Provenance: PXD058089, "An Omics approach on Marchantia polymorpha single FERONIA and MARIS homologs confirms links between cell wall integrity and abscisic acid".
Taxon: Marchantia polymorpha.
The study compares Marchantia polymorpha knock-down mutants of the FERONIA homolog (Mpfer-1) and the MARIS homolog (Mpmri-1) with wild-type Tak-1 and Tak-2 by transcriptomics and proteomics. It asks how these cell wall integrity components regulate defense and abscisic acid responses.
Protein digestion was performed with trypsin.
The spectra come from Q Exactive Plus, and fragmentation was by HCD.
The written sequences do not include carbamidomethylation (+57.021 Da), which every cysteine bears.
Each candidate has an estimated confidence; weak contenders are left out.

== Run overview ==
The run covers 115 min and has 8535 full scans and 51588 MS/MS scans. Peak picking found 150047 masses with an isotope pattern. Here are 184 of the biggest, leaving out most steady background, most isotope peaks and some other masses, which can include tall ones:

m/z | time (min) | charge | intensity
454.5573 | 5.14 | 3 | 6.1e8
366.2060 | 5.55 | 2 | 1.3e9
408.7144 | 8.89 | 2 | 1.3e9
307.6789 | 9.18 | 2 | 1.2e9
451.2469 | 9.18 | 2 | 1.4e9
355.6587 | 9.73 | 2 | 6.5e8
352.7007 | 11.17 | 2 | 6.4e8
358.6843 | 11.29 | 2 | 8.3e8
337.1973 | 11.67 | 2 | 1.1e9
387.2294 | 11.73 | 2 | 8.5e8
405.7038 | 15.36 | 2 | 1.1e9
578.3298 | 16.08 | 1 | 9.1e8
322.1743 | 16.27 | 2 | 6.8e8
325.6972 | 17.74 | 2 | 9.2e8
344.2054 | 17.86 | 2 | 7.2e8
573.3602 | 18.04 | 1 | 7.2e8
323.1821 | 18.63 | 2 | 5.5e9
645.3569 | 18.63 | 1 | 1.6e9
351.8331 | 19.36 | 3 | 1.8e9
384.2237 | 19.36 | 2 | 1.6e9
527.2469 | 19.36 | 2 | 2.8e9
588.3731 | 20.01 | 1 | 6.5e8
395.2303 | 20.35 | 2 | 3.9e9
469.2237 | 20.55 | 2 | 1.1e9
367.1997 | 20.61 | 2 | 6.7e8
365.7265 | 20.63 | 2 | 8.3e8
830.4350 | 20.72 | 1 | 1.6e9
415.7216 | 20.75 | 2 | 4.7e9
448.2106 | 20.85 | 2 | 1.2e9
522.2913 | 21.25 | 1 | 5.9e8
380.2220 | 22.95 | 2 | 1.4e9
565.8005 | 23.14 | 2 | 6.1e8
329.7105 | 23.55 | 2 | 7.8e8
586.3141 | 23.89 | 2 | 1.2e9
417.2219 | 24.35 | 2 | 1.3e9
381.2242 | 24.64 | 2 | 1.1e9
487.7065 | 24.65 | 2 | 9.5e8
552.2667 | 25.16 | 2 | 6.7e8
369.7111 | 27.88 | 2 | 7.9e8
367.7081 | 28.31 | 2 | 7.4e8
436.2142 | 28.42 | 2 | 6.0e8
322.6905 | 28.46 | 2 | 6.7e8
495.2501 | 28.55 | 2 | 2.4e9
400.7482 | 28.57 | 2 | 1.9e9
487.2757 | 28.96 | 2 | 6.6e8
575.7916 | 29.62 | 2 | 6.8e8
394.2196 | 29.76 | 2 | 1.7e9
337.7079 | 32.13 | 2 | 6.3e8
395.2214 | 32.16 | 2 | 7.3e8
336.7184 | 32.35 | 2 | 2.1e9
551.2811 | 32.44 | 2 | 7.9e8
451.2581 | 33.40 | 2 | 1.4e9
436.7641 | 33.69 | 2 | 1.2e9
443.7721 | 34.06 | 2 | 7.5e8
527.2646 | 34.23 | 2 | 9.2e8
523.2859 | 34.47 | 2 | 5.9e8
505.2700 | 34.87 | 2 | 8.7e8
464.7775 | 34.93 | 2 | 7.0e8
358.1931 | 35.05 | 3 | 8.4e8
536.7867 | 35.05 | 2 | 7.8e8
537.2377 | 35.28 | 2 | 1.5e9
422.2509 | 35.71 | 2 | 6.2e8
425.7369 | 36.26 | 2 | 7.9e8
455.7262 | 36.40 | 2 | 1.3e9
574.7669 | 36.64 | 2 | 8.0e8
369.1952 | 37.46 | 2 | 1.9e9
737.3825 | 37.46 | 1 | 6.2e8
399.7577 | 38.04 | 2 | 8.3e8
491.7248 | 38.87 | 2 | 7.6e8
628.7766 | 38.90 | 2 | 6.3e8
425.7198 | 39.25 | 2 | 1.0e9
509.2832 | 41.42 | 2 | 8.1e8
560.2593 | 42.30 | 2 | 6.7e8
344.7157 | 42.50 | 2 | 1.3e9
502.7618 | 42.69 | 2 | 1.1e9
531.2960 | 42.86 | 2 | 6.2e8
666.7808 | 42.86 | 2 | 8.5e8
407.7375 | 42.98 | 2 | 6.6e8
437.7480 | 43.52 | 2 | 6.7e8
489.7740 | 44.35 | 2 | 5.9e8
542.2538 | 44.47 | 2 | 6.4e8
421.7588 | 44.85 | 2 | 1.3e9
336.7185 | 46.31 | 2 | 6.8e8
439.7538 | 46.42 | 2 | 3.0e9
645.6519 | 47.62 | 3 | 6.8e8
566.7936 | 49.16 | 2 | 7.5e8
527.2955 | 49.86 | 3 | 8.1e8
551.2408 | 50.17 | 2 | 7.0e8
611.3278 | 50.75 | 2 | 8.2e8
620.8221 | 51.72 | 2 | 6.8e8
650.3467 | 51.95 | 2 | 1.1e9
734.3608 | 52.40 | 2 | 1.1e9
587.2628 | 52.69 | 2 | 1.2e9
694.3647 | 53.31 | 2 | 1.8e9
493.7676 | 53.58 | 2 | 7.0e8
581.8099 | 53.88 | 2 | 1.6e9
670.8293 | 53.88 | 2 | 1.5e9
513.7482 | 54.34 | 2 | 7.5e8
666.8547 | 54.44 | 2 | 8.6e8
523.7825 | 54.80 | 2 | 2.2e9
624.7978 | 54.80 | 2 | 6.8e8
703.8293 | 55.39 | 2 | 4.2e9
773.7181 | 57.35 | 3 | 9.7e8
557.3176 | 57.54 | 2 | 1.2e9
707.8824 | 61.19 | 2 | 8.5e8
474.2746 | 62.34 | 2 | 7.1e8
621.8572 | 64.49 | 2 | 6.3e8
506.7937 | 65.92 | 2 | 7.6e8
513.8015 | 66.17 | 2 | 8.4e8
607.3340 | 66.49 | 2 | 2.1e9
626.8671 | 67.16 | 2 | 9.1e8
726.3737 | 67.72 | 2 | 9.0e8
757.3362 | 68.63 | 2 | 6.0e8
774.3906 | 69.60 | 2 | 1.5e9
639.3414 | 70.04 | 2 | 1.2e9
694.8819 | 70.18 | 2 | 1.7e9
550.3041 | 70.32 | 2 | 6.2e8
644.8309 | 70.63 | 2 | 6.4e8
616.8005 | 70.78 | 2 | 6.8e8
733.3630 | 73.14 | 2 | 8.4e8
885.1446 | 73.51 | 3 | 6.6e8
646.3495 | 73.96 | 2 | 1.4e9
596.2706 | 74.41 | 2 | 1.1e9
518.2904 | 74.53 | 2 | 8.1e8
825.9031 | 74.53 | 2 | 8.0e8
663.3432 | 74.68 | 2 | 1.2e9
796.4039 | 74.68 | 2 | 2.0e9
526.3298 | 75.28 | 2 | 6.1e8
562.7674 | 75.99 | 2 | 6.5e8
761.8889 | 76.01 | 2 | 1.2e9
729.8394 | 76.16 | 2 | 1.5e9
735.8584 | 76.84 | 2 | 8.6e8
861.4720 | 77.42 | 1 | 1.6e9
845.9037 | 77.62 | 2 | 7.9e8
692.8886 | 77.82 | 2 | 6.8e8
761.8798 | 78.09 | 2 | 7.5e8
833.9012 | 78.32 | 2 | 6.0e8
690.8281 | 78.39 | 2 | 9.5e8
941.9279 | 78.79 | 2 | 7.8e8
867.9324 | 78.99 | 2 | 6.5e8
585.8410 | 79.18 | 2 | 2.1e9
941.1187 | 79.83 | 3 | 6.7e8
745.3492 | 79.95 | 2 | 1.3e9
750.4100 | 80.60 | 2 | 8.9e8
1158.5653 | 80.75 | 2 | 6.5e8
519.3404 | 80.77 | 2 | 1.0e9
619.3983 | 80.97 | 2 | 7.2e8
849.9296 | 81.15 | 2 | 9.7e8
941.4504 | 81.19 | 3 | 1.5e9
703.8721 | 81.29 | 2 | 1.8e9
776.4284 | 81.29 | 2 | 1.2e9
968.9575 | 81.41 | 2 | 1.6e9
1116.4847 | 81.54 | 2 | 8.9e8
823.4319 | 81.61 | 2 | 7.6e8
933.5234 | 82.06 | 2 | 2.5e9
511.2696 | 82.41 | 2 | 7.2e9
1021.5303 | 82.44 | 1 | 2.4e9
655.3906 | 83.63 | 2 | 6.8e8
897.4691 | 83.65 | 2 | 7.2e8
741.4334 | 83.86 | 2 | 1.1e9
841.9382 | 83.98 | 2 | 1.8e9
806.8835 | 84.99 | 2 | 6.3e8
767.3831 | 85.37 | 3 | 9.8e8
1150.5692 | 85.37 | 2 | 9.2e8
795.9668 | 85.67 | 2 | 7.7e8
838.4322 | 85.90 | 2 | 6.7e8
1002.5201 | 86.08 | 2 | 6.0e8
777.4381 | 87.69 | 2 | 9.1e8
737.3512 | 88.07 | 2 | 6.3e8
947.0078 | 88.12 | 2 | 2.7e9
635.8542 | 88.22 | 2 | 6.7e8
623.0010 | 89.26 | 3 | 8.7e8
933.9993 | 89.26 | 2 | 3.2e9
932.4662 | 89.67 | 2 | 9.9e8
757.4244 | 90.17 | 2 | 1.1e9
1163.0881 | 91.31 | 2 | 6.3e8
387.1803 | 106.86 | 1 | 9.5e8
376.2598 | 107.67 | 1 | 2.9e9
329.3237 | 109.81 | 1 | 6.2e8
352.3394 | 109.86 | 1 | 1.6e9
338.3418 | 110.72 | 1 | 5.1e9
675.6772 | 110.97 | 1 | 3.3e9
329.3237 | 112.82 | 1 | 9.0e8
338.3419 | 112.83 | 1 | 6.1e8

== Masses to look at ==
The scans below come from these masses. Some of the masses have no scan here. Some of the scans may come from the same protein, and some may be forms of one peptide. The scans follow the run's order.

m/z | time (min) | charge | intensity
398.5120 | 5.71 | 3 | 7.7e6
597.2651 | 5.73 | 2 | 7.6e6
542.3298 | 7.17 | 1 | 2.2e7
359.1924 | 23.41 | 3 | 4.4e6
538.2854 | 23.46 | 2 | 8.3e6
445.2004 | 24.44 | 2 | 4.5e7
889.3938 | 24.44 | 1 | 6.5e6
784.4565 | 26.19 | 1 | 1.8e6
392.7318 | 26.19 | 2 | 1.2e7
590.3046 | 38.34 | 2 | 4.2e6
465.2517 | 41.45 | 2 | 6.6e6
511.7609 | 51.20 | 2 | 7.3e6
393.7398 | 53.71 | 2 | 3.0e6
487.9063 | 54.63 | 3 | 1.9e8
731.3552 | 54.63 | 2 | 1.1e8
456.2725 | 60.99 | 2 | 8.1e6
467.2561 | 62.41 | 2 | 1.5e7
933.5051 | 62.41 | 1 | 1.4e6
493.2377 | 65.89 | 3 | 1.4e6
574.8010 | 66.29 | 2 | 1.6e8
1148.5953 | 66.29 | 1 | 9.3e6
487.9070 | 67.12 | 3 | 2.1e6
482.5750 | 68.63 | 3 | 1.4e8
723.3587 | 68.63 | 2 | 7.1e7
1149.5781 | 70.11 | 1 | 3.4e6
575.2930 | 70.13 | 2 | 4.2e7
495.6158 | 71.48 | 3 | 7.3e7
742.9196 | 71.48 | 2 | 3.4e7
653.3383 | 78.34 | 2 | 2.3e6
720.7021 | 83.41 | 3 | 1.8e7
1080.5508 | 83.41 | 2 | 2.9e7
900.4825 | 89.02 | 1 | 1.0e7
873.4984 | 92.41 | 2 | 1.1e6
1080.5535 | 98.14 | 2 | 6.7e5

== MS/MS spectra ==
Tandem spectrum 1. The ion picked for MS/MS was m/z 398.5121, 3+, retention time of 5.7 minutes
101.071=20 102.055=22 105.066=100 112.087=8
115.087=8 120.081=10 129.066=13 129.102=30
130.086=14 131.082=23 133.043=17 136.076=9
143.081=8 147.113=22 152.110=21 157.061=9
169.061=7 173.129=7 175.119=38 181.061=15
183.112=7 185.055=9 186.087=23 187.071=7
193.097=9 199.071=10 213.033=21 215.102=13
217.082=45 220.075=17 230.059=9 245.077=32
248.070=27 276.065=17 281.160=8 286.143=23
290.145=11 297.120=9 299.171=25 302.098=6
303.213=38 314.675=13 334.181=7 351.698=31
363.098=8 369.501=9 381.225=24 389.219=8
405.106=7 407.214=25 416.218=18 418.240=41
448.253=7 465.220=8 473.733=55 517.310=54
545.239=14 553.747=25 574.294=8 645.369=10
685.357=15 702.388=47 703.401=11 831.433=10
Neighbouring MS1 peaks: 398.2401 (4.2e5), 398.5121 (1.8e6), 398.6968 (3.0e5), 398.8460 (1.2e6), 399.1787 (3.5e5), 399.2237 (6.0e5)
Proposed sequence: SCDEGQVDRK, probability 99%
From: Isovaleryl-CoA dehydrogenase, mitochondrial (MARPO_0079s0031, A0A2R6WL09)
Marked peaks: 147.113 y1, 303.213 y2, 152.110 y2^2+, 418.240 y3, 517.310 y4, 645.369 y5, 702.388 y6, 351.698 y6^2+, 831.433 y7, 416.218 y7^2+, 473.733 y8^2+, 553.747 y9^2+, 369.501 y9^3+, 248.070 b2, 363.098 b3, 129.102 y1-H2O, 130.086 y1-NH3, 314.675 y5-NH3^2+, 685.357 y6-NH3, 407.214 y7-H2O^2+, 465.220 y8-NH3^2+, 545.239 y9-NH3^2+, 230.059 b2-H2O, 220.075 a2, 169.061 internal-EG-H2O, 186.087 internal-GQ, 187.071 internal-EG, 215.102 internal-VD, 217.082 internal-DE-CO, 245.077 internal-DE, 276.065 internal-CD, 302.098 internal-DEG, 405.106 internal-CDE, 101.071 Q immonium, 102.055 E immonium, 112.087 R-NH3 immonium, 133.043 C(cam) immonium

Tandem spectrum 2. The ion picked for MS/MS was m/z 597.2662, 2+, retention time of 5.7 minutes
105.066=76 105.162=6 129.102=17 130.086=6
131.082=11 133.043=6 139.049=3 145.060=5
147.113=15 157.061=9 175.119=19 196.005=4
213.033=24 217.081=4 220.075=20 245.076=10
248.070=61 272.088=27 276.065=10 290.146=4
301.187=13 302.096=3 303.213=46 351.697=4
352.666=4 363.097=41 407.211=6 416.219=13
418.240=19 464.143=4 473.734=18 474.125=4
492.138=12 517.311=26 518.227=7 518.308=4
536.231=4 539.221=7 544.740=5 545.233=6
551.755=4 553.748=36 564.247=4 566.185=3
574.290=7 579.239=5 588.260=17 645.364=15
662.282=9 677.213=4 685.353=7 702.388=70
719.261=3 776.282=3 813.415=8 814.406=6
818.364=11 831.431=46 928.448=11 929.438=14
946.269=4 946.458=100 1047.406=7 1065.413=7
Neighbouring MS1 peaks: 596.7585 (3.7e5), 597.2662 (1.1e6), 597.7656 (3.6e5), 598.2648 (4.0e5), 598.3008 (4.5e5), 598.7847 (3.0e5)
The same neutral mass as scan 1, in a different charge state and at about the same time. Shared peaks include that scan's y4, y5, y6, y6^2+, y7, y7^2+, y8^2+ and y9^2+.
Proposed sequence: SCDEGQVDRK, probability 99%
From: Isovaleryl-CoA dehydrogenase, mitochondrial (MARPO_0079s0031, A0A2R6WL09)
Marked peaks: 147.113 y1, 303.213 y2, 418.240 y3, 517.311 y4, 645.364 y5, 702.388 y6, 351.697 y6^2+, 831.431 y7, 416.219 y7^2+, 946.458 y8, 473.734 y8^2+, 553.748 y9^2+, 248.070 b2, 363.097 b3, 492.138 b4, 677.213 b6, 776.282 b7, 1047.406 b9, 129.102 y1-H2O, 130.086 y1-NH3, 813.415 y7-H2O, 814.406 y7-NH3, 407.211 y7-H2O^2+, 928.448 y8-H2O, 929.438 y8-NH3, 544.740 y9-H2O^2+, 545.233 y9-NH3^2+, 474.125 b4-H2O, 220.075 a2, 464.143 a4, 588.260 precursor-H2O^2+, 217.081 internal-DE-CO, 245.076 internal-DE, 276.065 internal-CD, 302.096 internal-DEG, 133.043 C(cam) immonium

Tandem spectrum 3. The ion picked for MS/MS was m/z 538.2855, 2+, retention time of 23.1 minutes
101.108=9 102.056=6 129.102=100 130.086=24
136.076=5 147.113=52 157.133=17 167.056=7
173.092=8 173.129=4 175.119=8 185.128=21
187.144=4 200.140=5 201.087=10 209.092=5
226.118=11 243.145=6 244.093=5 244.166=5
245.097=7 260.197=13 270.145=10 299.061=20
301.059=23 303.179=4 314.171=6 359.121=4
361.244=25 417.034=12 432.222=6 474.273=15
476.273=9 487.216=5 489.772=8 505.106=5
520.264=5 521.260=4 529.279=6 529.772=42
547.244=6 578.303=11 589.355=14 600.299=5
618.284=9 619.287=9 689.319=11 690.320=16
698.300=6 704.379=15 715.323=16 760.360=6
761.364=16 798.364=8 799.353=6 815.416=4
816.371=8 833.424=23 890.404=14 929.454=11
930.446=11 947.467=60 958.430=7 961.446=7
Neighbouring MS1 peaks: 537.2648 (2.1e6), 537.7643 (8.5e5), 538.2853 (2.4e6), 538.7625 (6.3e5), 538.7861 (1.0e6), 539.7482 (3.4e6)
Proposed sequence: KNEDLDTLK, probability 99%
From: LHC-related protein (Mp_1g17030, A0AAF6AR29)
Marked peaks: 147.113 y1, 260.197 y2, 361.244 y3, 476.273 y4, 589.355 y5, 704.379 y6, 833.424 y7, 947.467 y8, 243.145 b2, 487.216 b4, 600.299 b5, 715.323 b6, 816.371 b7, 929.454 b8, 129.102 y1-H2O, 130.086 y1-NH3, 815.416 y7-H2O, 930.446 y8-NH3, 226.118 b2-NH3, 698.300 b6-NH3, 798.364 b7-H2O, 799.353 b7-NH3, 101.108 a1, 529.279 precursor-H2O^2+, 529.772 precursor-NH3^2+, 244.093 internal-NE, 359.121 internal-NED, 102.056 E immonium

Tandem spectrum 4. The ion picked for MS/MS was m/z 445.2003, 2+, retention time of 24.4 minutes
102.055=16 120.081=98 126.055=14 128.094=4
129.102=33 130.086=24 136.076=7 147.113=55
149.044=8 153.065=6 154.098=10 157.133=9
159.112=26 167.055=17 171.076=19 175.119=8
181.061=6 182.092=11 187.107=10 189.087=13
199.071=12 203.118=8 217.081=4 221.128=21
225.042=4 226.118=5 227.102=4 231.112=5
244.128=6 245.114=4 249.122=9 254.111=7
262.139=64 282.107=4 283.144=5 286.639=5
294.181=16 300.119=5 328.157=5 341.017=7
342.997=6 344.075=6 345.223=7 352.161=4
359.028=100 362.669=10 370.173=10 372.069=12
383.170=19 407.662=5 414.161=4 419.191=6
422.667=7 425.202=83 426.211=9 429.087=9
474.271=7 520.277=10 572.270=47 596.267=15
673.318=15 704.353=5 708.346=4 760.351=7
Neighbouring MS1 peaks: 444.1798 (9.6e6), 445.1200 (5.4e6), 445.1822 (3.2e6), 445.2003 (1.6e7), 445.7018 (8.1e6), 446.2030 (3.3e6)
Proposed sequence: ESTFYDK, probability 99%
From: LHC-related protein (Mp_1g17030, A0AAF6AR29)
Marked peaks: 147.113 y1, 262.139 y2, 425.202 y3, 572.270 y4, 286.639 y4^2+, 673.318 y5, 760.351 y6, 217.081 b2, 129.102 y1-H2O, 130.086 y1-NH3, 244.128 y2-H2O, 245.114 y2-NH3, 328.157 y5-H2O^2+, 199.071 b2-H2O, 300.119 b3-H2O, 102.055 a1, 189.087 a2, 221.128 internal-TF-CO, 231.112 internal-TF-H2O, 249.122 internal-TF, 120.081 F immonium, 136.076 Y immonium

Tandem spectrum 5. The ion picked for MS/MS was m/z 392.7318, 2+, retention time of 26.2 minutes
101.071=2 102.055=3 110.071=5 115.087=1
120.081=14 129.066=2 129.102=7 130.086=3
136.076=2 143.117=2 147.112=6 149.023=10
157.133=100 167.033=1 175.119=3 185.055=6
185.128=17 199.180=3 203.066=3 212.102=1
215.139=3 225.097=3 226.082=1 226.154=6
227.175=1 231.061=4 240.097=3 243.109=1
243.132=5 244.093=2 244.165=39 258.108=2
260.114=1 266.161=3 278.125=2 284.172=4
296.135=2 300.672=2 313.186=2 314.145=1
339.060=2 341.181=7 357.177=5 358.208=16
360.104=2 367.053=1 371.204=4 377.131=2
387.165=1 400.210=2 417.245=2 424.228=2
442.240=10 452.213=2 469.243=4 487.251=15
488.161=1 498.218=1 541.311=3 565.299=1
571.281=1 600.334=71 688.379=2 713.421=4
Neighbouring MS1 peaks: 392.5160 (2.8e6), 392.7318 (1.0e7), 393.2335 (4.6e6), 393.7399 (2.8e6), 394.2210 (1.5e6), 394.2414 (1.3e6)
Proposed sequence: AILENPK, probability 99%
From: NADH-cytochrome b5 reductase (AXG93_3017s1070, A0A176WGT6)
Marked peaks: 147.112 y1, 244.165 y2, 358.208 y3, 487.251 y4, 600.334 y5, 300.672 y5^2+, 713.421 y6, 185.128 b2, 129.102 y1-H2O, 130.086 y1-NH3, 226.154 y2-H2O, 341.181 y3-NH3, 469.243 y4-H2O, 157.133 a2, 199.180 internal-IL-CO, 212.102 internal-NP, 215.139 internal-LE-CO, 226.082 internal-EN-H2O, 227.175 internal-IL, 243.132 internal-LE, 244.093 internal-EN, 357.177 internal-LEN, 102.055 E immonium
Likely interfering peptide: DDEQFVASHK/3 at m/z 392.52, with 231.061 b2, 284.172 y2, 360.104 b3, 371.204 y3, 442.240 y4, 488.161 b4, 541.311 y5, 688.379 y6

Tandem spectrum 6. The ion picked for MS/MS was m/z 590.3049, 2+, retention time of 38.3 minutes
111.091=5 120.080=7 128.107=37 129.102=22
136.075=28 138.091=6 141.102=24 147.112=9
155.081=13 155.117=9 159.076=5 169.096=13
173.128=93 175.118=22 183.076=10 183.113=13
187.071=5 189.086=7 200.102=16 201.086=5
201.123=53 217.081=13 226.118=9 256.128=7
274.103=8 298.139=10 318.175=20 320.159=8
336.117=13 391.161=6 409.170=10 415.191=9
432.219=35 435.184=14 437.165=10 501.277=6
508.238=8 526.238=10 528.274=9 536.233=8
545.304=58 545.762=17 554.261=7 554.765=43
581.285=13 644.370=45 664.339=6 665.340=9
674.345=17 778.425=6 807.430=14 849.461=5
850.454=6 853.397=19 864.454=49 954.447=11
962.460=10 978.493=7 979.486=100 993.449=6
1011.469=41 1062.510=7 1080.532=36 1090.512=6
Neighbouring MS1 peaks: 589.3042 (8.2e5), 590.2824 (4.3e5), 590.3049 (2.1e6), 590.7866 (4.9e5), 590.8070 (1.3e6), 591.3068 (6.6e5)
Proposed sequence: VTDGYVLNGNK, probability 99%
From: Isovaleryl-CoA dehydrogenase, mitochondrial (MARPO_0079s0031, A0A2R6WL09)
Marked peaks: 147.112 y1, 318.175 y3, 432.219 y4, 545.304 y5, 644.370 y6, 807.430 y7, 864.454 y8, 979.486 y9, 1080.532 y10, 201.123 b2, 536.233 b5, 129.102 y1-H2O, 415.191 y4-NH3, 528.274 y5-NH3, 962.460 y9-NH3, 1062.510 y10-H2O, 183.113 b2-H2O, 298.139 b3-H2O, 173.128 a2, 508.238 a5, 189.086 internal-TD-CO, 217.081 internal-TD, 274.103 internal-TDG, 320.159 internal-GYV, 336.117 internal-DGY, 435.184 internal-DGYV, 437.165 internal-TDGY, 136.075 Y immonium

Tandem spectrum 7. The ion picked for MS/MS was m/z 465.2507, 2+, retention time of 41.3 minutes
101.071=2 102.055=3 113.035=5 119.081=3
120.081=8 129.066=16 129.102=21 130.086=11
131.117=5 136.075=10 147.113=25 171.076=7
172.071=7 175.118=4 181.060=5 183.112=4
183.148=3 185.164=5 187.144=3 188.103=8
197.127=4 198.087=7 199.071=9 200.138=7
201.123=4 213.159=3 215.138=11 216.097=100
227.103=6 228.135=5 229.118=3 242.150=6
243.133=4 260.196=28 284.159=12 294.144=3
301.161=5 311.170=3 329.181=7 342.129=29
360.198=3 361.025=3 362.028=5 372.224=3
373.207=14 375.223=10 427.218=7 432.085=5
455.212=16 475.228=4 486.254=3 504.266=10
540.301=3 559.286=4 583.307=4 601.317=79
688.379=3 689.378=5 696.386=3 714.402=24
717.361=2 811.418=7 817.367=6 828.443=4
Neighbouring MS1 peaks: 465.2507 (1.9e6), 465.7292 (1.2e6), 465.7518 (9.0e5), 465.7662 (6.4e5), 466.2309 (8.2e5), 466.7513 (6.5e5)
Proposed sequence: TNLPEDLK, probability 99%
From: NAD-dependent epimerase/dehydratase domain-containing protein (AXG93_369s1400, A0A176VVE5)
Marked peaks: 147.113 y1, 260.196 y2, 375.223 y3, 504.266 y4, 601.317 y5, 301.161 y5^2+, 714.402 y6, 828.443 y7, 216.097 b2, 329.181 b3, 129.102 y1-H2O, 130.086 y1-NH3, 486.254 y4-H2O, 583.307 y5-H2O, 696.386 y6-H2O, 811.418 y7-NH3, 198.087 b2-H2O, 199.071 b2-NH3, 311.170 b3-H2O, 188.103 a2, 200.138 internal-NL-CO, 201.123 internal-DL-CO, 227.103 internal-PE, 228.135 internal-NL, 229.118 internal-DL, 342.129 internal-PED, 455.212 internal-LPED, 102.055 E immonium

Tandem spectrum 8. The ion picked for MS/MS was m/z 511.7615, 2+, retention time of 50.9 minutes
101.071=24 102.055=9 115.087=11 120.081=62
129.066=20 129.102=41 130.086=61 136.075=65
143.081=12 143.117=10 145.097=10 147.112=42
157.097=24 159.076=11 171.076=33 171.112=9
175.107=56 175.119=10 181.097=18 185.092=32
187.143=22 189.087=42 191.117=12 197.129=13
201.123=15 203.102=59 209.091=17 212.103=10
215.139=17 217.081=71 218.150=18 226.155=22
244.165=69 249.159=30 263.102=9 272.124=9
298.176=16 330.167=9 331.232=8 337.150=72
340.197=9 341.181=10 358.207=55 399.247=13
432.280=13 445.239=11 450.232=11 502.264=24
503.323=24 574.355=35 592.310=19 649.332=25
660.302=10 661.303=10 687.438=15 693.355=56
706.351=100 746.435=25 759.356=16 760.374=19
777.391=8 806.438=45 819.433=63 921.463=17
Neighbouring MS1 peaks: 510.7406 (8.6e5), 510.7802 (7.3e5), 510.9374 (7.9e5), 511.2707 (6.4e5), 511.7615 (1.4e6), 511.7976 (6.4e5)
Proposed sequence: TDLTNSFPK, probability 99%
From: Isovaleryl-CoA dehydrogenase, mitochondrial (MARPO_0079s0031, A0A2R6WL09)
Marked peaks: 147.112 y1, 244.165 y2, 592.310 y5, 693.355 y6, 806.438 y7, 921.463 y8, 217.081 b2, 330.167 b3, 129.102 y1-H2O, 130.086 y1-NH3, 226.155 y2-H2O, 189.087 a2, 120.081 F immonium

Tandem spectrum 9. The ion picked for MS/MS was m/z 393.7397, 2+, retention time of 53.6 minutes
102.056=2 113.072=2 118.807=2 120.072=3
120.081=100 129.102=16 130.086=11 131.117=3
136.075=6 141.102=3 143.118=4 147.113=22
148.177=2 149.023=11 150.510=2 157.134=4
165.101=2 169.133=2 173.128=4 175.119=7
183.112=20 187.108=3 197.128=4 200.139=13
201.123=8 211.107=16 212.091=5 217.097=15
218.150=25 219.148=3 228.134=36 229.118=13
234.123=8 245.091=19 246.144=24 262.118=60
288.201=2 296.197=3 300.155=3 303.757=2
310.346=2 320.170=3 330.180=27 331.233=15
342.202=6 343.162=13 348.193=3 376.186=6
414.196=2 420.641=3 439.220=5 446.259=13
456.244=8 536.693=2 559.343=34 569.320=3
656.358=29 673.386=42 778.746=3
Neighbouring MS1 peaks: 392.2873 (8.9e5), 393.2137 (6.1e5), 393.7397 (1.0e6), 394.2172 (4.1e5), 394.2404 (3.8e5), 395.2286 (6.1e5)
Proposed sequence: LNLDIAK, probability 99%
From: RING-type E3 ubiquitin transferase (AXG93_3352s1000, A0A176VB93)
Marked peaks: 147.113 y1, 218.150 y2, 331.233 y3, 446.259 y4, 559.343 y5, 673.386 y6, 228.134 b2, 456.244 b4, 129.102 y1-H2O, 130.086 y1-NH3, 201.123 y2-NH3, 656.358 y6-NH3, 211.107 b2-NH3, 439.220 b4-NH3, 200.139 a2, 300.155 internal-DIA, 342.202 internal-LDI, 343.162 internal-NLD

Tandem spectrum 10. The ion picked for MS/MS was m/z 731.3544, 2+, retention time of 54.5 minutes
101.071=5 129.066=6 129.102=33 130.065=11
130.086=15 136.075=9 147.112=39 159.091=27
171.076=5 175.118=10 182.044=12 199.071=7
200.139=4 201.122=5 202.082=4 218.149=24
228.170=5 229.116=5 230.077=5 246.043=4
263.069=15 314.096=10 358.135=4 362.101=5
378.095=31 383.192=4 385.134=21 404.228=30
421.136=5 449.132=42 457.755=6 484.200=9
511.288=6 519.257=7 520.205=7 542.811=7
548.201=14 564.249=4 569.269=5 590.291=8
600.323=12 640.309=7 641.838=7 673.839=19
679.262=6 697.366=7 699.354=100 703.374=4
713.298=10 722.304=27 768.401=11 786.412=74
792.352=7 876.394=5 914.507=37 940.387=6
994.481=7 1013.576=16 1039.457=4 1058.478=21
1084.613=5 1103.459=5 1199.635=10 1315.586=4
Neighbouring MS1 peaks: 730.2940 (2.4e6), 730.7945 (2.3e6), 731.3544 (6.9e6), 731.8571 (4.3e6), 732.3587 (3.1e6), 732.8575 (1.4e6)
Proposed sequence: DM(ox)DAVKPVADWAK, probability 99%
From: NAD-dependent epimerase/dehydratase domain-containing protein (AXG93_369s1400, A0A176VVE5)
Marked peaks: 147.112 y1, 218.149 y2, 404.228 y3, 519.257 y4, 590.291 y5, 786.412 y7, 914.507 y8, 457.755 y8^2+, 1013.576 y9, 1084.613 y10, 542.811 y10^2+, 1199.635 y11, 600.323 y11^2+, 673.839 y12^2+, 263.069 b2, 378.095 b3, 449.132 b4, 548.201 b5, 1058.478 b10, 1315.586 b12, 129.102 y1-H2O, 130.086 y1-NH3, 200.139 y2-H2O, 201.122 y2-NH3, 768.401 y7-H2O, 641.838 y12-CH4SO^2+, 199.071 b2-CH4SO, 314.096 b3-CH4SO, 385.134 b4-CH4SO, 484.200 b5-CH4SO, 994.481 b10-CH4SO, 421.136 a4, 520.205 a5, 699.354 precursor-CH4SO^2+, 228.170 internal-VK, 383.192 internal-PVAD, 569.269 internal-PVADW, 640.309 internal-PVADWA, 159.091 W immonium

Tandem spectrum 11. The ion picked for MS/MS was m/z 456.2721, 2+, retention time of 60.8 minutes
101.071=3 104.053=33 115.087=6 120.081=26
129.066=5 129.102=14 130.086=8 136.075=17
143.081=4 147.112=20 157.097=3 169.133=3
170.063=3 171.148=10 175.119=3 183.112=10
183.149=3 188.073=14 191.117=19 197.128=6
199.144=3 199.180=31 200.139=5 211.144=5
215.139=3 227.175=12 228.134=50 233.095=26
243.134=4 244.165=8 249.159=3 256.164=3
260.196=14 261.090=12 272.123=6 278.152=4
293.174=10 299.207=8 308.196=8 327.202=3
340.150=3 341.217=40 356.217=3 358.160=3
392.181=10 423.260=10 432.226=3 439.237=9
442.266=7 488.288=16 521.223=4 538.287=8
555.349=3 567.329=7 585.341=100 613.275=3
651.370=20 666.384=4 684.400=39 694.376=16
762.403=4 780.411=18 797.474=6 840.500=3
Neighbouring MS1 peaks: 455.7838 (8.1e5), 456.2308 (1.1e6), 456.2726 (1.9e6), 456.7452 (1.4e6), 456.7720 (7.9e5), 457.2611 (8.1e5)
Proposed sequence: AGVVPPLMK, probability 99%
From: RING-type E3 ubiquitin transferase (AXG93_3352s1000, A0A176VB93)
Marked peaks: 147.112 y1, 278.152 y2, 488.288 y4, 585.341 y5, 293.174 y5^2+, 840.500 y8, 129.066 b2, 228.134 b3, 327.202 b4, 129.102 y1-H2O, 130.086 y1-NH3, 101.071 a2, 200.139 a3, 299.207 a4, 256.164 internal-GVV, 308.196 internal-PPL, 439.237 internal-PPLM, 104.053 M immonium

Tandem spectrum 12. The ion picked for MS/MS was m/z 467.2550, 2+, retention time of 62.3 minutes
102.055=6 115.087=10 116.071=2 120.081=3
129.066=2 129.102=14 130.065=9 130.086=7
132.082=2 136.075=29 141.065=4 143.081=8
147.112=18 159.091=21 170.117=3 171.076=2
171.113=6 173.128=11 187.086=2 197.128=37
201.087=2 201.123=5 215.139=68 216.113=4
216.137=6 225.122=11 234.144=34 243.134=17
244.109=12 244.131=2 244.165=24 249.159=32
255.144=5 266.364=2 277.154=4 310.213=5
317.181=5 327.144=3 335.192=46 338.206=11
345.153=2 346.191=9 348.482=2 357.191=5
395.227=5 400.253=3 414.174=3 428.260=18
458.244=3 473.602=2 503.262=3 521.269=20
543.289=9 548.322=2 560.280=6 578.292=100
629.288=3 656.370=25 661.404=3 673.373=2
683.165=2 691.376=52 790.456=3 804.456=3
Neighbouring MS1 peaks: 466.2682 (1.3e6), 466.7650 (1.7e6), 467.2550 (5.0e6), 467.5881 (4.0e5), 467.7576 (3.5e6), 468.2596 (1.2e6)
Proposed sequence: ELLGWTSK, probability 99%
From: NAD-dependent epimerase/dehydratase domain-containing protein (AXG93_369s1400, A0A176VVE5)
Marked peaks: 147.112 y1, 234.144 y2, 335.192 y3, 521.269 y4, 578.292 y5, 691.376 y6, 346.191 y6^2+, 804.456 y7, 243.134 b2, 129.102 y1-H2O, 130.086 y1-NH3, 216.137 y2-H2O, 317.181 y3-H2O, 503.262 y4-H2O, 560.280 y5-H2O, 225.122 b2-H2O, 338.206 b3-H2O, 395.227 b4-H2O, 102.055 a1, 215.139 a2, 171.113 internal-LG, 216.113 internal-GW-CO, 244.109 internal-GW, 327.144 internal-GWT-H2O, 345.153 internal-GWT, 357.191 internal-LGW, 159.091 W immonium

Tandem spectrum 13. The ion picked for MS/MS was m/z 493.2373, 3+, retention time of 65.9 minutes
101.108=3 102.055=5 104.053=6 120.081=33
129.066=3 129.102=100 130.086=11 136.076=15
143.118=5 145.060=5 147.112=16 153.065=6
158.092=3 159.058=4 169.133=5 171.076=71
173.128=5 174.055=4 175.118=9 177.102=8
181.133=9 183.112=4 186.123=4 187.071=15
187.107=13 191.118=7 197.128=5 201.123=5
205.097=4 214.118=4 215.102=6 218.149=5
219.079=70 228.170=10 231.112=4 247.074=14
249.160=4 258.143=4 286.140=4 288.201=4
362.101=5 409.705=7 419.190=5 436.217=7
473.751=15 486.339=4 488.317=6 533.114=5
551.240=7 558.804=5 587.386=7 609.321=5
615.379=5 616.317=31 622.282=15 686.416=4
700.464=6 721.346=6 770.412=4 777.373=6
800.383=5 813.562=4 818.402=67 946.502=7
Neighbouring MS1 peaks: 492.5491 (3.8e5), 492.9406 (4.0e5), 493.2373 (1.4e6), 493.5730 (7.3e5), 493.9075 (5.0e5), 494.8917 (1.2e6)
Proposed sequence: DMDAVKPVADW(diox)AK, probability 90%
From: NAD-dependent epimerase/dehydratase domain-containing protein (AXG93_369s1400, A0A176VVE5)
Marked peaks: 147.112 y1, 218.149 y2, 436.217 y3, 551.240 y4, 622.282 y5, 721.346 y6, 818.402 y7, 409.705 y7^2+, 946.502 y8, 473.751 y8^2+, 558.804 y10^2+, 616.317 y11^2+, 247.074 b2, 362.101 b3, 129.102 y1-H2O, 130.086 y1-NH3, 201.123 y2-NH3, 419.190 y3-NH3, 219.079 a2, 169.133 internal-PV-CO, 187.071 internal-DA, 197.128 internal-PV, 228.170 internal-VK, 286.140 internal-DAV, 101.108 K immonium, 104.053 M immonium

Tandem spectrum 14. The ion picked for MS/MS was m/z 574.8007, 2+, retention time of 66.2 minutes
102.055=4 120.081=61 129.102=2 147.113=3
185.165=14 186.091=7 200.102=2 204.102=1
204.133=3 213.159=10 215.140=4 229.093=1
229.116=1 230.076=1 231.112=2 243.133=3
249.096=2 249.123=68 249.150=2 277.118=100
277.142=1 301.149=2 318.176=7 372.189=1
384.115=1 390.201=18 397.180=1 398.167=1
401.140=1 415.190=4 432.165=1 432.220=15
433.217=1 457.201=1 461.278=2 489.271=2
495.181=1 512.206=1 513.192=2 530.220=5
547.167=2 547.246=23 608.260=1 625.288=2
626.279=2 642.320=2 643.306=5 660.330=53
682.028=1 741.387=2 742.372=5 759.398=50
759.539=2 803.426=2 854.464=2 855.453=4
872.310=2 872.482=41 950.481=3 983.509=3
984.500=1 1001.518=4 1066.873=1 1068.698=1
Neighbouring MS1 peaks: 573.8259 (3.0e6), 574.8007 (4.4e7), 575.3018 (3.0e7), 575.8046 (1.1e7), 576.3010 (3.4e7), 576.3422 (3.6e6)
Proposed sequence: FEIVLDNNGK, probability 99%
From: NAD-dependent epimerase/dehydratase domain-containing protein (AXG93_369s1400, A0A176VVE5)
Marked peaks: 147.113 y1, 204.133 y2, 318.176 y3, 432.220 y4, 547.246 y5, 660.330 y6, 759.398 y7, 872.482 y8, 1001.518 y9, 277.118 b2, 390.201 b3, 489.271 b4, 129.102 y1-H2O, 301.149 y3-NH3, 415.190 y4-NH3, 530.220 y5-NH3, 642.320 y6-H2O, 643.306 y6-NH3, 741.387 y7-H2O, 742.372 y7-NH3, 854.464 y8-H2O, 855.453 y8-NH3, 983.509 y9-H2O, 984.500 y9-NH3, 372.189 b3-H2O, 249.123 a2, 461.278 a4, 185.165 internal-IV-CO, 213.159 internal-IV, 215.140 internal-EI-CO, 229.093 internal-NN, 229.116 internal-LD, 230.076 internal-DN, 243.133 internal-EI, 401.140 internal-DNNG, 457.201 internal-LDNN, 102.055 E immonium, 120.081 F immonium

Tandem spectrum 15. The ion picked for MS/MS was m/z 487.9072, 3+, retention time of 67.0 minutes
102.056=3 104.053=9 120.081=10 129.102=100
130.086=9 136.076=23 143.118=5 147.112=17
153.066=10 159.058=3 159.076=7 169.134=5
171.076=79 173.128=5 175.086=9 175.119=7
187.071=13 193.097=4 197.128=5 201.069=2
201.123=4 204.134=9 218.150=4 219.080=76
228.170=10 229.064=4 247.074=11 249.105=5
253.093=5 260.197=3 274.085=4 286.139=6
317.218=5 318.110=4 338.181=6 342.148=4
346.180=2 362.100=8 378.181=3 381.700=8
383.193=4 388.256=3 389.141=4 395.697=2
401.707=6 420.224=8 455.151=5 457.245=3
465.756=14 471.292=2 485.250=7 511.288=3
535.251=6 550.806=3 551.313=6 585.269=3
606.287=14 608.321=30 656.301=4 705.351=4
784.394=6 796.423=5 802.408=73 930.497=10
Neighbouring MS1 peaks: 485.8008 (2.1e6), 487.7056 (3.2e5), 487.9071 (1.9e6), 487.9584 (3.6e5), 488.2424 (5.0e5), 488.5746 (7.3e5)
Compared with scan 13, this peptide measures about 15.99 Da lighter. Shared peaks include that scan's b2, b3, y1 and y2. Shifted by that mass: that scan's y3 to 420.224, y4 to 535.251, y5 to 606.287, y6 to 705.351, y7 to 802.408.
Proposed sequence: DMDAVKPVADW(ox)AK, probability 90%
From: NAD-dependent epimerase/dehydratase domain-containing protein (AXG93_369s1400, A0A176VVE5)
Marked peaks: 147.112 y1, 218.150 y2, 420.224 y3, 535.251 y4, 606.287 y5, 705.351 y6, 802.408 y7, 401.707 y7^2+, 930.497 y8, 465.756 y8^2+, 550.806 y10^2+, 608.321 y11^2+, 247.074 b2, 362.100 b3, 129.102 y1-H2O, 130.086 y1-NH3, 201.123 y2-NH3, 784.394 y7-H2O, 457.245 y8-NH3^2+, 229.064 b2-H2O, 219.080 a2, 159.076 internal-DA-CO, 169.134 internal-PV-CO, 187.071 internal-DA, 197.128 internal-PV, 228.170 internal-VK, 286.139 internal-DAV, 318.110 internal-DW(ox), 383.193 internal-PVAD, 585.269 internal-PVADW(ox), 656.301 internal-PVADW(ox)A, 104.053 M immonium

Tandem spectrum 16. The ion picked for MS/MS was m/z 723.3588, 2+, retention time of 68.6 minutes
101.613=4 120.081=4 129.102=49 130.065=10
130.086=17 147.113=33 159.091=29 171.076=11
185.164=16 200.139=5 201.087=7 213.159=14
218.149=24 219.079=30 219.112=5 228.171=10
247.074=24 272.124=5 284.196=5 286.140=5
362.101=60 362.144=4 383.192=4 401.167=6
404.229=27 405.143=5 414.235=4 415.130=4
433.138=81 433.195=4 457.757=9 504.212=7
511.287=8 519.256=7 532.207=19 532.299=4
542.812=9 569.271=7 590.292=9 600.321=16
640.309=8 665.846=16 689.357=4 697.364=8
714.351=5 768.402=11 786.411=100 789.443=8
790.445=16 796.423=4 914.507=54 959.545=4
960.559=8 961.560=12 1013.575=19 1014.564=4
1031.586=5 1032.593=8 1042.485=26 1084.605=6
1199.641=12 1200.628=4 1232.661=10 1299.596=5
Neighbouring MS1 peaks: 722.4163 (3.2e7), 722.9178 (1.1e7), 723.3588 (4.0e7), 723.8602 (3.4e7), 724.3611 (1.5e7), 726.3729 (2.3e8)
Relative to scan 10, the neutral mass is about 15.99 Da lighter. Shared peaks include scan 10's y7, y8, y8^2+, y9, y10, y10^2+, y11 and y11^2+. Shifted by that mass: scan 10's b2 to 247.074, b3 to 362.101, b4 to 433.138, b5 to 532.207, b10 to 1042.485.
Proposed sequence: DMDAVKPVADWAK, probability 99%
From: NAD-dependent epimerase/dehydratase domain-containing protein (AXG93_369s1400, A0A176VVE5)
Marked peaks: 147.113 y1, 218.149 y2, 404.229 y3, 519.256 y4, 590.292 y5, 689.357 y6, 786.411 y7, 914.507 y8, 457.757 y8^2+, 1013.575 y9, 1084.605 y10, 542.812 y10^2+, 1199.641 y11, 600.321 y11^2+, 665.846 y12^2+, 247.074 b2, 362.101 b3, 433.138 b4, 532.207 b5, 1042.485 b10, 1299.596 b12, 129.102 y1-H2O, 130.086 y1-NH3, 200.139 y2-H2O, 768.402 y7-H2O, 415.130 b4-H2O, 219.079 a2, 405.143 a4, 504.212 a5, 714.351 precursor-H2O^2+, 228.171 internal-VK, 286.140 internal-DAV, 383.192 internal-PVAD, 414.235 internal-DAVK, 569.271 internal-PVADW, 640.309 internal-PVADWA, 159.091 W immonium

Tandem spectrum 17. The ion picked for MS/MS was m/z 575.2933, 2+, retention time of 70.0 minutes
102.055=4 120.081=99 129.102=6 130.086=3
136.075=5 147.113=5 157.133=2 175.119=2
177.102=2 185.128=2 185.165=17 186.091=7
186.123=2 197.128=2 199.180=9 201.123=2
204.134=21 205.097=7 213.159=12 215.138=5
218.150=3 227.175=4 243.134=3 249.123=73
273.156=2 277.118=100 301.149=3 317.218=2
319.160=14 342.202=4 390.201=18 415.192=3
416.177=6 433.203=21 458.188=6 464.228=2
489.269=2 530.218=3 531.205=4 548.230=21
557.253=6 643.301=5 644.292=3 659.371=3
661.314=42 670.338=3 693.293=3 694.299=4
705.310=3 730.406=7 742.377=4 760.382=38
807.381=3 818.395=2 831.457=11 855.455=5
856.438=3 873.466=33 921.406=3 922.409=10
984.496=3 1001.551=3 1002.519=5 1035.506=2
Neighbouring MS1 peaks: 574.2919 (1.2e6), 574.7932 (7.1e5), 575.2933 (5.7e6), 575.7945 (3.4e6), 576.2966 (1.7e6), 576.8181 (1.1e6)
Relative to scan 14, this peptide measures about 0.99 Da heavier. Shared peaks include scan 14's b2, b3, b4, y1 and y2. Shifted by that mass: that scan's y3 to 319.160, y4 to 433.203, y5 to 548.230, y6 to 661.314, y7 to 760.382.
Proposed sequence: FEIVLDNN(deam)GK, probability 99%
From: NAD-dependent epimerase/dehydratase domain-containing protein (AXG93_369s1400, A0A176VVE5)
Marked peaks: 147.113 y1, 204.134 y2, 319.160 y3, 433.203 y4, 548.230 y5, 661.314 y6, 760.382 y7, 873.466 y8, 277.118 b2, 390.201 b3, 489.269 b4, 129.102 y1-H2O, 130.086 y1-NH3, 186.123 y2-H2O, 301.149 y3-H2O, 415.192 y4-H2O, 416.177 y4-NH3, 530.218 y5-H2O, 531.205 y5-NH3, 643.301 y6-H2O, 644.292 y6-NH3, 742.377 y7-H2O, 855.455 y8-H2O, 856.438 y8-NH3, 984.496 y9-H2O, 249.123 a2, 185.165 internal-IV-CO, 213.159 internal-IV, 215.138 internal-EI-CO, 243.134 internal-EI, 342.202 internal-EIV, 458.188 internal-LDNN(deam), 102.055 E immonium, 120.081 F immonium

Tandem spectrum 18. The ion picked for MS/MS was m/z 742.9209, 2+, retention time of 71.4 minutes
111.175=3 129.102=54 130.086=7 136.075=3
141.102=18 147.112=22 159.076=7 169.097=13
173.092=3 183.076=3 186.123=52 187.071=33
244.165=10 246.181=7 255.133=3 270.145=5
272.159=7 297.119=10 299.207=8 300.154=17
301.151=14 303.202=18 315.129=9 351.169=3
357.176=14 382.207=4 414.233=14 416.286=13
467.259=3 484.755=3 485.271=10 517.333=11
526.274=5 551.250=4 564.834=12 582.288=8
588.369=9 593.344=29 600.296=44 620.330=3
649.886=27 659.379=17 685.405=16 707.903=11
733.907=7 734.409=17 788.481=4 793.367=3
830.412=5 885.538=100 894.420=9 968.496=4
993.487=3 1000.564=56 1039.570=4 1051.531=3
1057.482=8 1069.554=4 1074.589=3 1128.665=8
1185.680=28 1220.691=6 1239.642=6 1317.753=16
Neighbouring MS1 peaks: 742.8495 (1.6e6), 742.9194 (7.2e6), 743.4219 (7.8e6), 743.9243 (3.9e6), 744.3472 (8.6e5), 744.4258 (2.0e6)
Proposed sequence: DALGKDPSLATLGVK, probability 99%
From: LHC-related protein (Mp_1g17030, A0AAF6AR29)
Marked peaks: 147.112 y1, 246.181 y2, 303.202 y3, 416.286 y4, 517.333 y5, 588.369 y6, 788.481 y8, 885.538 y9, 1000.564 y10, 1128.665 y11, 564.834 y11^2+, 1185.680 y12, 593.344 y12^2+, 649.886 y13^2+, 685.405 y14^2+, 187.071 b2, 300.154 b3, 357.176 b4, 485.271 b5, 600.296 b6, 968.496 b10, 484.755 b10^2+, 1069.554 b11, 620.330 b13^2+, 129.102 y1-H2O, 130.086 y1-NH3, 467.259 b5-H2O, 582.288 b6-H2O, 1051.531 b11-H2O, 526.274 b11-H2O^2+, 159.076 a2, 272.159 a3, 733.907 precursor-H2O^2+, 734.409 precursor-NH3^2+, 173.092 internal-AT, 186.123 internal-GK, 299.207 internal-LGK, 301.151 internal-GKD, 414.233 internal-LGKD
Likely interfering peptide: EANLYTEIAEGM(ox)K/2 at m/z 742.85, with 315.129 b3, 351.169 y3, 551.250 y5, 894.420 y8, 1057.482 y9

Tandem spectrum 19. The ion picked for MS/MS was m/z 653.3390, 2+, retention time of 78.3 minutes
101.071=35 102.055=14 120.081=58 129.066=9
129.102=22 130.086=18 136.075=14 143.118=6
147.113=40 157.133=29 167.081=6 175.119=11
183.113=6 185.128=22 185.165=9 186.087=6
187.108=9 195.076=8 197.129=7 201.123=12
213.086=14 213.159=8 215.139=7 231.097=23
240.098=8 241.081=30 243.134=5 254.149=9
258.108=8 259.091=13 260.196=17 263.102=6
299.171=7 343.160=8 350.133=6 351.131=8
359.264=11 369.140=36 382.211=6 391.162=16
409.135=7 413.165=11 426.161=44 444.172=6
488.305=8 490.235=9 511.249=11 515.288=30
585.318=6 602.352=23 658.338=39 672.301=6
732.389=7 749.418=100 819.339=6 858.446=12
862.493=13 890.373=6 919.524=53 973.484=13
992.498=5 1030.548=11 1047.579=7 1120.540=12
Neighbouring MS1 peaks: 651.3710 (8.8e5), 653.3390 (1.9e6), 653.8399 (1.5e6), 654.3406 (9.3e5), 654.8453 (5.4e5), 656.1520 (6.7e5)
Proposed sequence: EEQGIFNEVLK, probability 99%
From: non-specific serine/threonine protein kinase (Mp_4g01600, A0AAF6B583)
Marked peaks: 147.113 y1, 260.196 y2, 359.264 y3, 488.305 y4, 602.352 y5, 749.418 y6, 862.493 y7, 919.524 y8, 1047.579 y9, 259.091 b2, 444.172 b4, 129.102 y1-H2O, 130.086 y1-NH3, 585.318 y5-NH3, 732.389 y6-NH3, 1030.548 y9-NH3, 515.288 y9-H2O^2+, 241.081 b2-H2O, 369.140 b3-H2O, 426.161 b4-H2O, 102.055 a1, 231.097 a2, 185.165 internal-VL-CO, 186.087 internal-QG, 213.159 internal-VL, 240.098 internal-EQ-H2O, 258.108 internal-EQ, 299.171 internal-QGI, 343.160 internal-NEV, 391.162 internal-FNE, 101.071 Q immonium, 120.081 F immonium

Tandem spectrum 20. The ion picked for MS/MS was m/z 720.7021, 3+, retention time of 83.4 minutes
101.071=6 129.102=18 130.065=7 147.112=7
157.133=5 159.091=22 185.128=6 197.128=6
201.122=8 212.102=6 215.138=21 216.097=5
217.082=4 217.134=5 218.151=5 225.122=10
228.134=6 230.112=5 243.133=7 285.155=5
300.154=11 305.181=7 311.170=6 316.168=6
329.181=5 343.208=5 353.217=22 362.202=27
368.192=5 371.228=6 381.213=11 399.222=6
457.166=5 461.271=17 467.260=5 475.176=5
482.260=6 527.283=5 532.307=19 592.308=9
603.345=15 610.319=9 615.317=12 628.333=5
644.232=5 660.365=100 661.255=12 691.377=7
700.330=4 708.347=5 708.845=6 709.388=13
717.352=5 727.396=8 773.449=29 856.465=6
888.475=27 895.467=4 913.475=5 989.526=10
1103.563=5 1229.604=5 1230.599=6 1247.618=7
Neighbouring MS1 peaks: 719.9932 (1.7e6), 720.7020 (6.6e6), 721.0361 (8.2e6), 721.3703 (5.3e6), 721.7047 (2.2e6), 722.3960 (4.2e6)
Proposed sequence: ELGVQTVWGSNTDIGAAVGSAK, probability 99%
From: NAD-dependent epimerase/dehydratase domain-containing protein (AXG93_369s1400, A0A176VVE5)
Marked peaks: 147.112 y1, 218.151 y2, 305.181 y3, 362.202 y4, 461.271 y5, 532.307 y6, 603.345 y7, 660.365 y8, 773.449 y9, 888.475 y10, 989.526 y11, 1103.563 y12, 1247.618 y14, 717.352 y15^2+, 243.133 b2, 300.154 b3, 399.222 b4, 527.283 b5, 628.333 b6, 727.396 b7, 913.475 b8, 129.102 y1-H2O, 201.122 y2-NH3, 1229.604 y14-H2O, 1230.599 y14-NH3, 708.347 y15-H2O^2+, 708.845 y15-NH3^2+, 225.122 b2-H2O, 381.213 b4-H2O, 610.319 b6-H2O, 709.388 b7-H2O, 895.467 b8-H2O, 215.138 a2, 371.228 a4, 212.102 internal-QT-H2O, 216.097 internal-NT, 217.082 internal-TD, 228.134 internal-VQ, 230.112 internal-QT, 285.155 internal-GVQ, 311.170 internal-VQT-H2O, 329.181 internal-VQT, 101.071 Q immonium, 159.091 W immonium

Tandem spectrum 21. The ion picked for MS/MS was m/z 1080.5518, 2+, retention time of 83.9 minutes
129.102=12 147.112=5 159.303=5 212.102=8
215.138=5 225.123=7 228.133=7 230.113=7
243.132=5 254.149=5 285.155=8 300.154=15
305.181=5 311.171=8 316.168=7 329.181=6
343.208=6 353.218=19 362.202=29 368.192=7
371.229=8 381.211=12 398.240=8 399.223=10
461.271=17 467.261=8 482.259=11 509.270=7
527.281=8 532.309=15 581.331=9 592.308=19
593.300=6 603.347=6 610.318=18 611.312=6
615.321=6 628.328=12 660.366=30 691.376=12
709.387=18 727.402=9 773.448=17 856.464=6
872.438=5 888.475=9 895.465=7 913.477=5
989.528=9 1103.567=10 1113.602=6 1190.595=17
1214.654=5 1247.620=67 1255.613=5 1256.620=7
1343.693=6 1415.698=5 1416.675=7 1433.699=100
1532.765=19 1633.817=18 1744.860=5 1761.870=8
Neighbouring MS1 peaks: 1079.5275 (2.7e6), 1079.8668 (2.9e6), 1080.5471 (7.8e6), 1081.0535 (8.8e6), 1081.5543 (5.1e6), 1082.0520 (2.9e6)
Same neutral mass as scan 20, at another charge and at about the same time. The peaks in common include scan 20's y6, y7, y8, y9, y10, y11, y12 and y14.
Proposed sequence: ELGVQTVWGSNTDIGAAVGSAK, probability 99%
From: NAD-dependent epimerase/dehydratase domain-containing protein (AXG93_369s1400, A0A176VVE5)
Marked peaks: 147.112 y1, 305.181 y3, 362.202 y4, 461.271 y5, 532.309 y6, 603.347 y7, 660.366 y8, 773.448 y9, 888.475 y10, 989.528 y11, 1103.567 y12, 1190.595 y13, 1247.620 y14, 1433.699 y15, 1532.765 y16, 1633.817 y17, 1761.870 y18, 243.132 b2, 300.154 b3, 399.223 b4, 527.281 b5, 628.328 b6, 727.402 b7, 913.477 b8, 129.102 y1-H2O, 1415.698 y15-H2O, 1416.675 y15-NH3, 1744.860 y18-NH3, 872.438 y18-H2O^2+, 225.123 b2-H2O, 381.211 b4-H2O, 509.270 b5-H2O, 610.318 b6-H2O, 709.387 b7-H2O, 895.465 b8-H2O, 215.138 a2, 371.229 a4, 212.102 internal-QT-H2O, 228.133 internal-VQ, 230.113 internal-QT, 285.155 internal-GVQ, 311.171 internal-VQT-H2O, 329.181 internal-VQT, 398.240 internal-LGVQ

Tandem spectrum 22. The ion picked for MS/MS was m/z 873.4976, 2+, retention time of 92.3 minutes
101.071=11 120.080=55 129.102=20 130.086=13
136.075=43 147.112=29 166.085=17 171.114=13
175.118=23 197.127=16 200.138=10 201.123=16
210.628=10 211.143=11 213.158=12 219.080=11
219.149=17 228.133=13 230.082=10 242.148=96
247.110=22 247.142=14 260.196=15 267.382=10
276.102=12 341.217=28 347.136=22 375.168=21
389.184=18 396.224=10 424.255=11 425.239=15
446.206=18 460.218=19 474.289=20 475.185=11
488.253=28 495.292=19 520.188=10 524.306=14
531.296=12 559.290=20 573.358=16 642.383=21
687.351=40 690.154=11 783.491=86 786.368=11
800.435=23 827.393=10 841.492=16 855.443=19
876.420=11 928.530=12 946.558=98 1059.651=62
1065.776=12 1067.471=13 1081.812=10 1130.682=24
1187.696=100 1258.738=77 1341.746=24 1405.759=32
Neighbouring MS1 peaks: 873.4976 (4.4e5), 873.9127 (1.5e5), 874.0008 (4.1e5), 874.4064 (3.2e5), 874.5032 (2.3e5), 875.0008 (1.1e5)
Proposed sequence: GAIVM(ox)AGAIYPIVDVLK, probability 99%
From: RING-type E3 ubiquitin transferase (AXG93_3352s1000, A0A176VB93)
Marked peaks: 147.112 y1, 260.196 y2, 474.289 y4, 573.358 y5, 783.491 y7, 946.558 y8, 1059.651 y9, 1130.682 y10, 1187.696 y11, 1258.738 y12, 1405.759 y13, 242.148 b3, 341.217 b4, 488.253 b5, 559.290 b6, 687.351 b8, 800.435 b9, 129.102 y1-H2O, 130.086 y1-NH3, 424.255 b5-CH4SO, 495.292 b6-CH4SO, 101.071 a2, 531.296 a6, 841.492 precursor-CH4SO^2+, 211.143 internal-PI, 213.158 internal-IV, 219.080 internal-M(ox)A, 247.110 internal-VM(ox), 276.102 internal-M(ox)AG, 347.136 internal-M(ox)AGA, 375.168 internal-VM(ox)AG, 425.239 internal-PIVD, 524.306 internal-PIVDV, 136.075 Y immonium

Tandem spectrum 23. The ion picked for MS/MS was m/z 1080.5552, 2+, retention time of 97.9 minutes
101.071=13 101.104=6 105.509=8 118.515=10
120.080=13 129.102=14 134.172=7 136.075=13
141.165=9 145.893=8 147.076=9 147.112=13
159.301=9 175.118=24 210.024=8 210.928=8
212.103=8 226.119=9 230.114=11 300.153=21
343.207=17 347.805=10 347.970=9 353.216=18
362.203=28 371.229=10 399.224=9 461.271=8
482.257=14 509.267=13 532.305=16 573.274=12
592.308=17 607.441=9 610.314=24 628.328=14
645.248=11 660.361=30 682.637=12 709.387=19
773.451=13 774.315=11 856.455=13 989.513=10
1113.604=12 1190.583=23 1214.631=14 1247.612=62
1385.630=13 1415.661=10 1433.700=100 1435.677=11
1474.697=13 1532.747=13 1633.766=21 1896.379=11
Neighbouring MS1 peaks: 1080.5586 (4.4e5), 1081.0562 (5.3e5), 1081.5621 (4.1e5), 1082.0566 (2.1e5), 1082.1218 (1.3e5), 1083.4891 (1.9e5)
The same precursor as scan 21, but 14 min later. The peaks in common include that scan's y6, y8, y9, y11, y13, y14, y15 and y16.
Proposed sequence: ELGVQTVWGSNTDIGAAVGSAK, probability 99%
From: NAD-dependent epimerase/dehydratase domain-containing protein (AXG93_369s1400, A0A176VVE5)
Marked peaks: 147.112 y1, 362.203 y4, 461.271 y5, 532.305 y6, 660.361 y8, 773.451 y9, 989.513 y11, 1190.583 y13, 1247.612 y14, 1433.700 y15, 1532.747 y16, 300.153 b3, 399.224 b4, 628.328 b6, 129.102 y1-H2O, 1415.661 y15-H2O, 509.267 b5-H2O, 610.314 b6-H2O, 709.387 b7-H2O, 371.229 a4, 212.103 internal-QT-H2O, 230.114 internal-QT, 101.071 Q immonium

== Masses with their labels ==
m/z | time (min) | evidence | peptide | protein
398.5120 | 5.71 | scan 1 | SCDEGQVDRK | Isovaleryl-CoA dehydrogenase, mitochondrial (A0A2R6WL09)
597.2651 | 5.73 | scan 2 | SCDEGQVDRK | Isovaleryl-CoA dehydrogenase, mitochondrial (A0A2R6WL09)
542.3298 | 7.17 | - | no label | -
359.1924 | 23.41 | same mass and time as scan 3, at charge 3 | KNEDLDTLK | LHC-related protein (A0AAF6AR29)
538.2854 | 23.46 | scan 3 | KNEDLDTLK | LHC-related protein (A0AAF6AR29)
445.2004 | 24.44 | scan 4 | ESTFYDK | LHC-related protein (A0AAF6AR29)
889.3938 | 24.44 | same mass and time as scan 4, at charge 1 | ESTFYDK | LHC-related protein (A0AAF6AR29)
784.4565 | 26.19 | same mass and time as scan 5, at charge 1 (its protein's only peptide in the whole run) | AILENPK | NADH-cytochrome b5 reductase (A0A176WGT6) (rests on one peptide)
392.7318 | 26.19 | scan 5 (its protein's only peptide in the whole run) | AILENPK | NADH-cytochrome b5 reductase (A0A176WGT6) (rests on one peptide)
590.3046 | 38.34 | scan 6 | VTDGYVLNGNK | Isovaleryl-CoA dehydrogenase, mitochondrial (A0A2R6WL09)
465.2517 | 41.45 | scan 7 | TNLPEDLK | NAD-dependent epimerase/dehydratase domain-containing protein (A0A176VVE5)
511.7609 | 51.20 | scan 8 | TDLTNSFPK | Isovaleryl-CoA dehydrogenase, mitochondrial (A0A2R6WL09)
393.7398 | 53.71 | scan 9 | LNLDIAK | RING-type E3 ubiquitin transferase (A0A176VB93)
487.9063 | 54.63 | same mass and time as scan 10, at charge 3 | DM(ox)DAVKPVADWAK | NAD-dependent epimerase/dehydratase domain-containing protein (A0A176VVE5)
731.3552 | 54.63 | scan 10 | DM(ox)DAVKPVADWAK | NAD-dependent epimerase/dehydratase domain-containing protein (A0A176VVE5)
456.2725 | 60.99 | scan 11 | AGVVPPLMK | RING-type E3 ubiquitin transferase (A0A176VB93)
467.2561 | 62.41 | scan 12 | ELLGWTSK | NAD-dependent epimerase/dehydratase domain-containing protein (A0A176VVE5)
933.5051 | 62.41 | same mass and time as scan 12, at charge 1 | ELLGWTSK | NAD-dependent epimerase/dehydratase domain-containing protein (A0A176VVE5)
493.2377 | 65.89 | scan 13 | DMDAVKPVADW(diox)AK | NAD-dependent epimerase/dehydratase domain-containing protein (A0A176VVE5)
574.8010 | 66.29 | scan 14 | FEIVLDNNGK | NAD-dependent epimerase/dehydratase domain-containing protein (A0A176VVE5)
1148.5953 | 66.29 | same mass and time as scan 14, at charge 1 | FEIVLDNNGK | NAD-dependent epimerase/dehydratase domain-containing protein (A0A176VVE5)
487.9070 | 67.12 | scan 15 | DMDAVKPVADW(ox)AK | NAD-dependent epimerase/dehydratase domain-containing protein (A0A176VVE5)
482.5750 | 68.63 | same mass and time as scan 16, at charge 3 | DMDAVKPVADWAK | NAD-dependent epimerase/dehydratase domain-containing protein (A0A176VVE5)
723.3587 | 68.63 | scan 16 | DMDAVKPVADWAK | NAD-dependent epimerase/dehydratase domain-containing protein (A0A176VVE5)
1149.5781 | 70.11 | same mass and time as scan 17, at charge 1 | FEIVLDNN(deam)GK | NAD-dependent epimerase/dehydratase domain-containing protein (A0A176VVE5)
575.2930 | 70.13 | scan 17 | FEIVLDNN(deam)GK | NAD-dependent epimerase/dehydratase domain-containing protein (A0A176VVE5)
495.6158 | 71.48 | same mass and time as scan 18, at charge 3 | DALGKDPSLATLGVK | LHC-related protein (A0AAF6AR29)
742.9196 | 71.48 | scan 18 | DALGKDPSLATLGVK | LHC-related protein (A0AAF6AR29)
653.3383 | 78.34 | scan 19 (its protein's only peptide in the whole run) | EEQGIFNEVLK | non-specific serine/threonine protein kinase (A0AAF6B583) (rests on one peptide)
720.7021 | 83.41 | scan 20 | ELGVQTVWGSNTDIGAAVGSAK | NAD-dependent epimerase/dehydratase domain-containing protein (A0A176VVE5)
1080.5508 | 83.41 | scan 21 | ELGVQTVWGSNTDIGAAVGSAK | NAD-dependent epimerase/dehydratase domain-containing protein (A0A176VVE5)
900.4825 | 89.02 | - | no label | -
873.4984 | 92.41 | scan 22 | GAIVM(ox)AGAIYPIVDVLK | RING-type E3 ubiquitin transferase (A0A176VB93)
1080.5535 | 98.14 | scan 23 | ELGVQTVWGSNTDIGAAVGSAK | NAD-dependent epimerase/dehydratase domain-containing protein (A0A176VVE5)

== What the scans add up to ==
- Scans 1, 2, 6 and 8: 3 peptides of Isovaleryl-CoA dehydrogenase, mitochondrial (MARPO_0079s0031, A0A2R6WL09). These scans cover residues 68-76, 183-193 and 344-353 of its 420 residues.
- Scans 3, 4 and 18: 3 peptides of LHC-related protein (Mp_1g17030, A0AAF6AR29). These scans cover residues 126-140, 271-279 and 284-290 of its 308 residues.
- Scans 7, 10, 12, 13, 14, 15, 16, 17, 20, 21 and 23: 5 peptides of NAD-dependent epimerase/dehydratase domain-containing protein (AXG93_369s1400, A0A176VVE5). These scans cover residues 198-242 and 419-434 of its 468 residues.
- Scans 9, 11 and 22: 3 peptides of RING-type E3 ubiquitin transferase (AXG93_3352s1000, A0A176VB93). These scans cover residues 446-462, 533-541 and 647-653 of its 656 residues.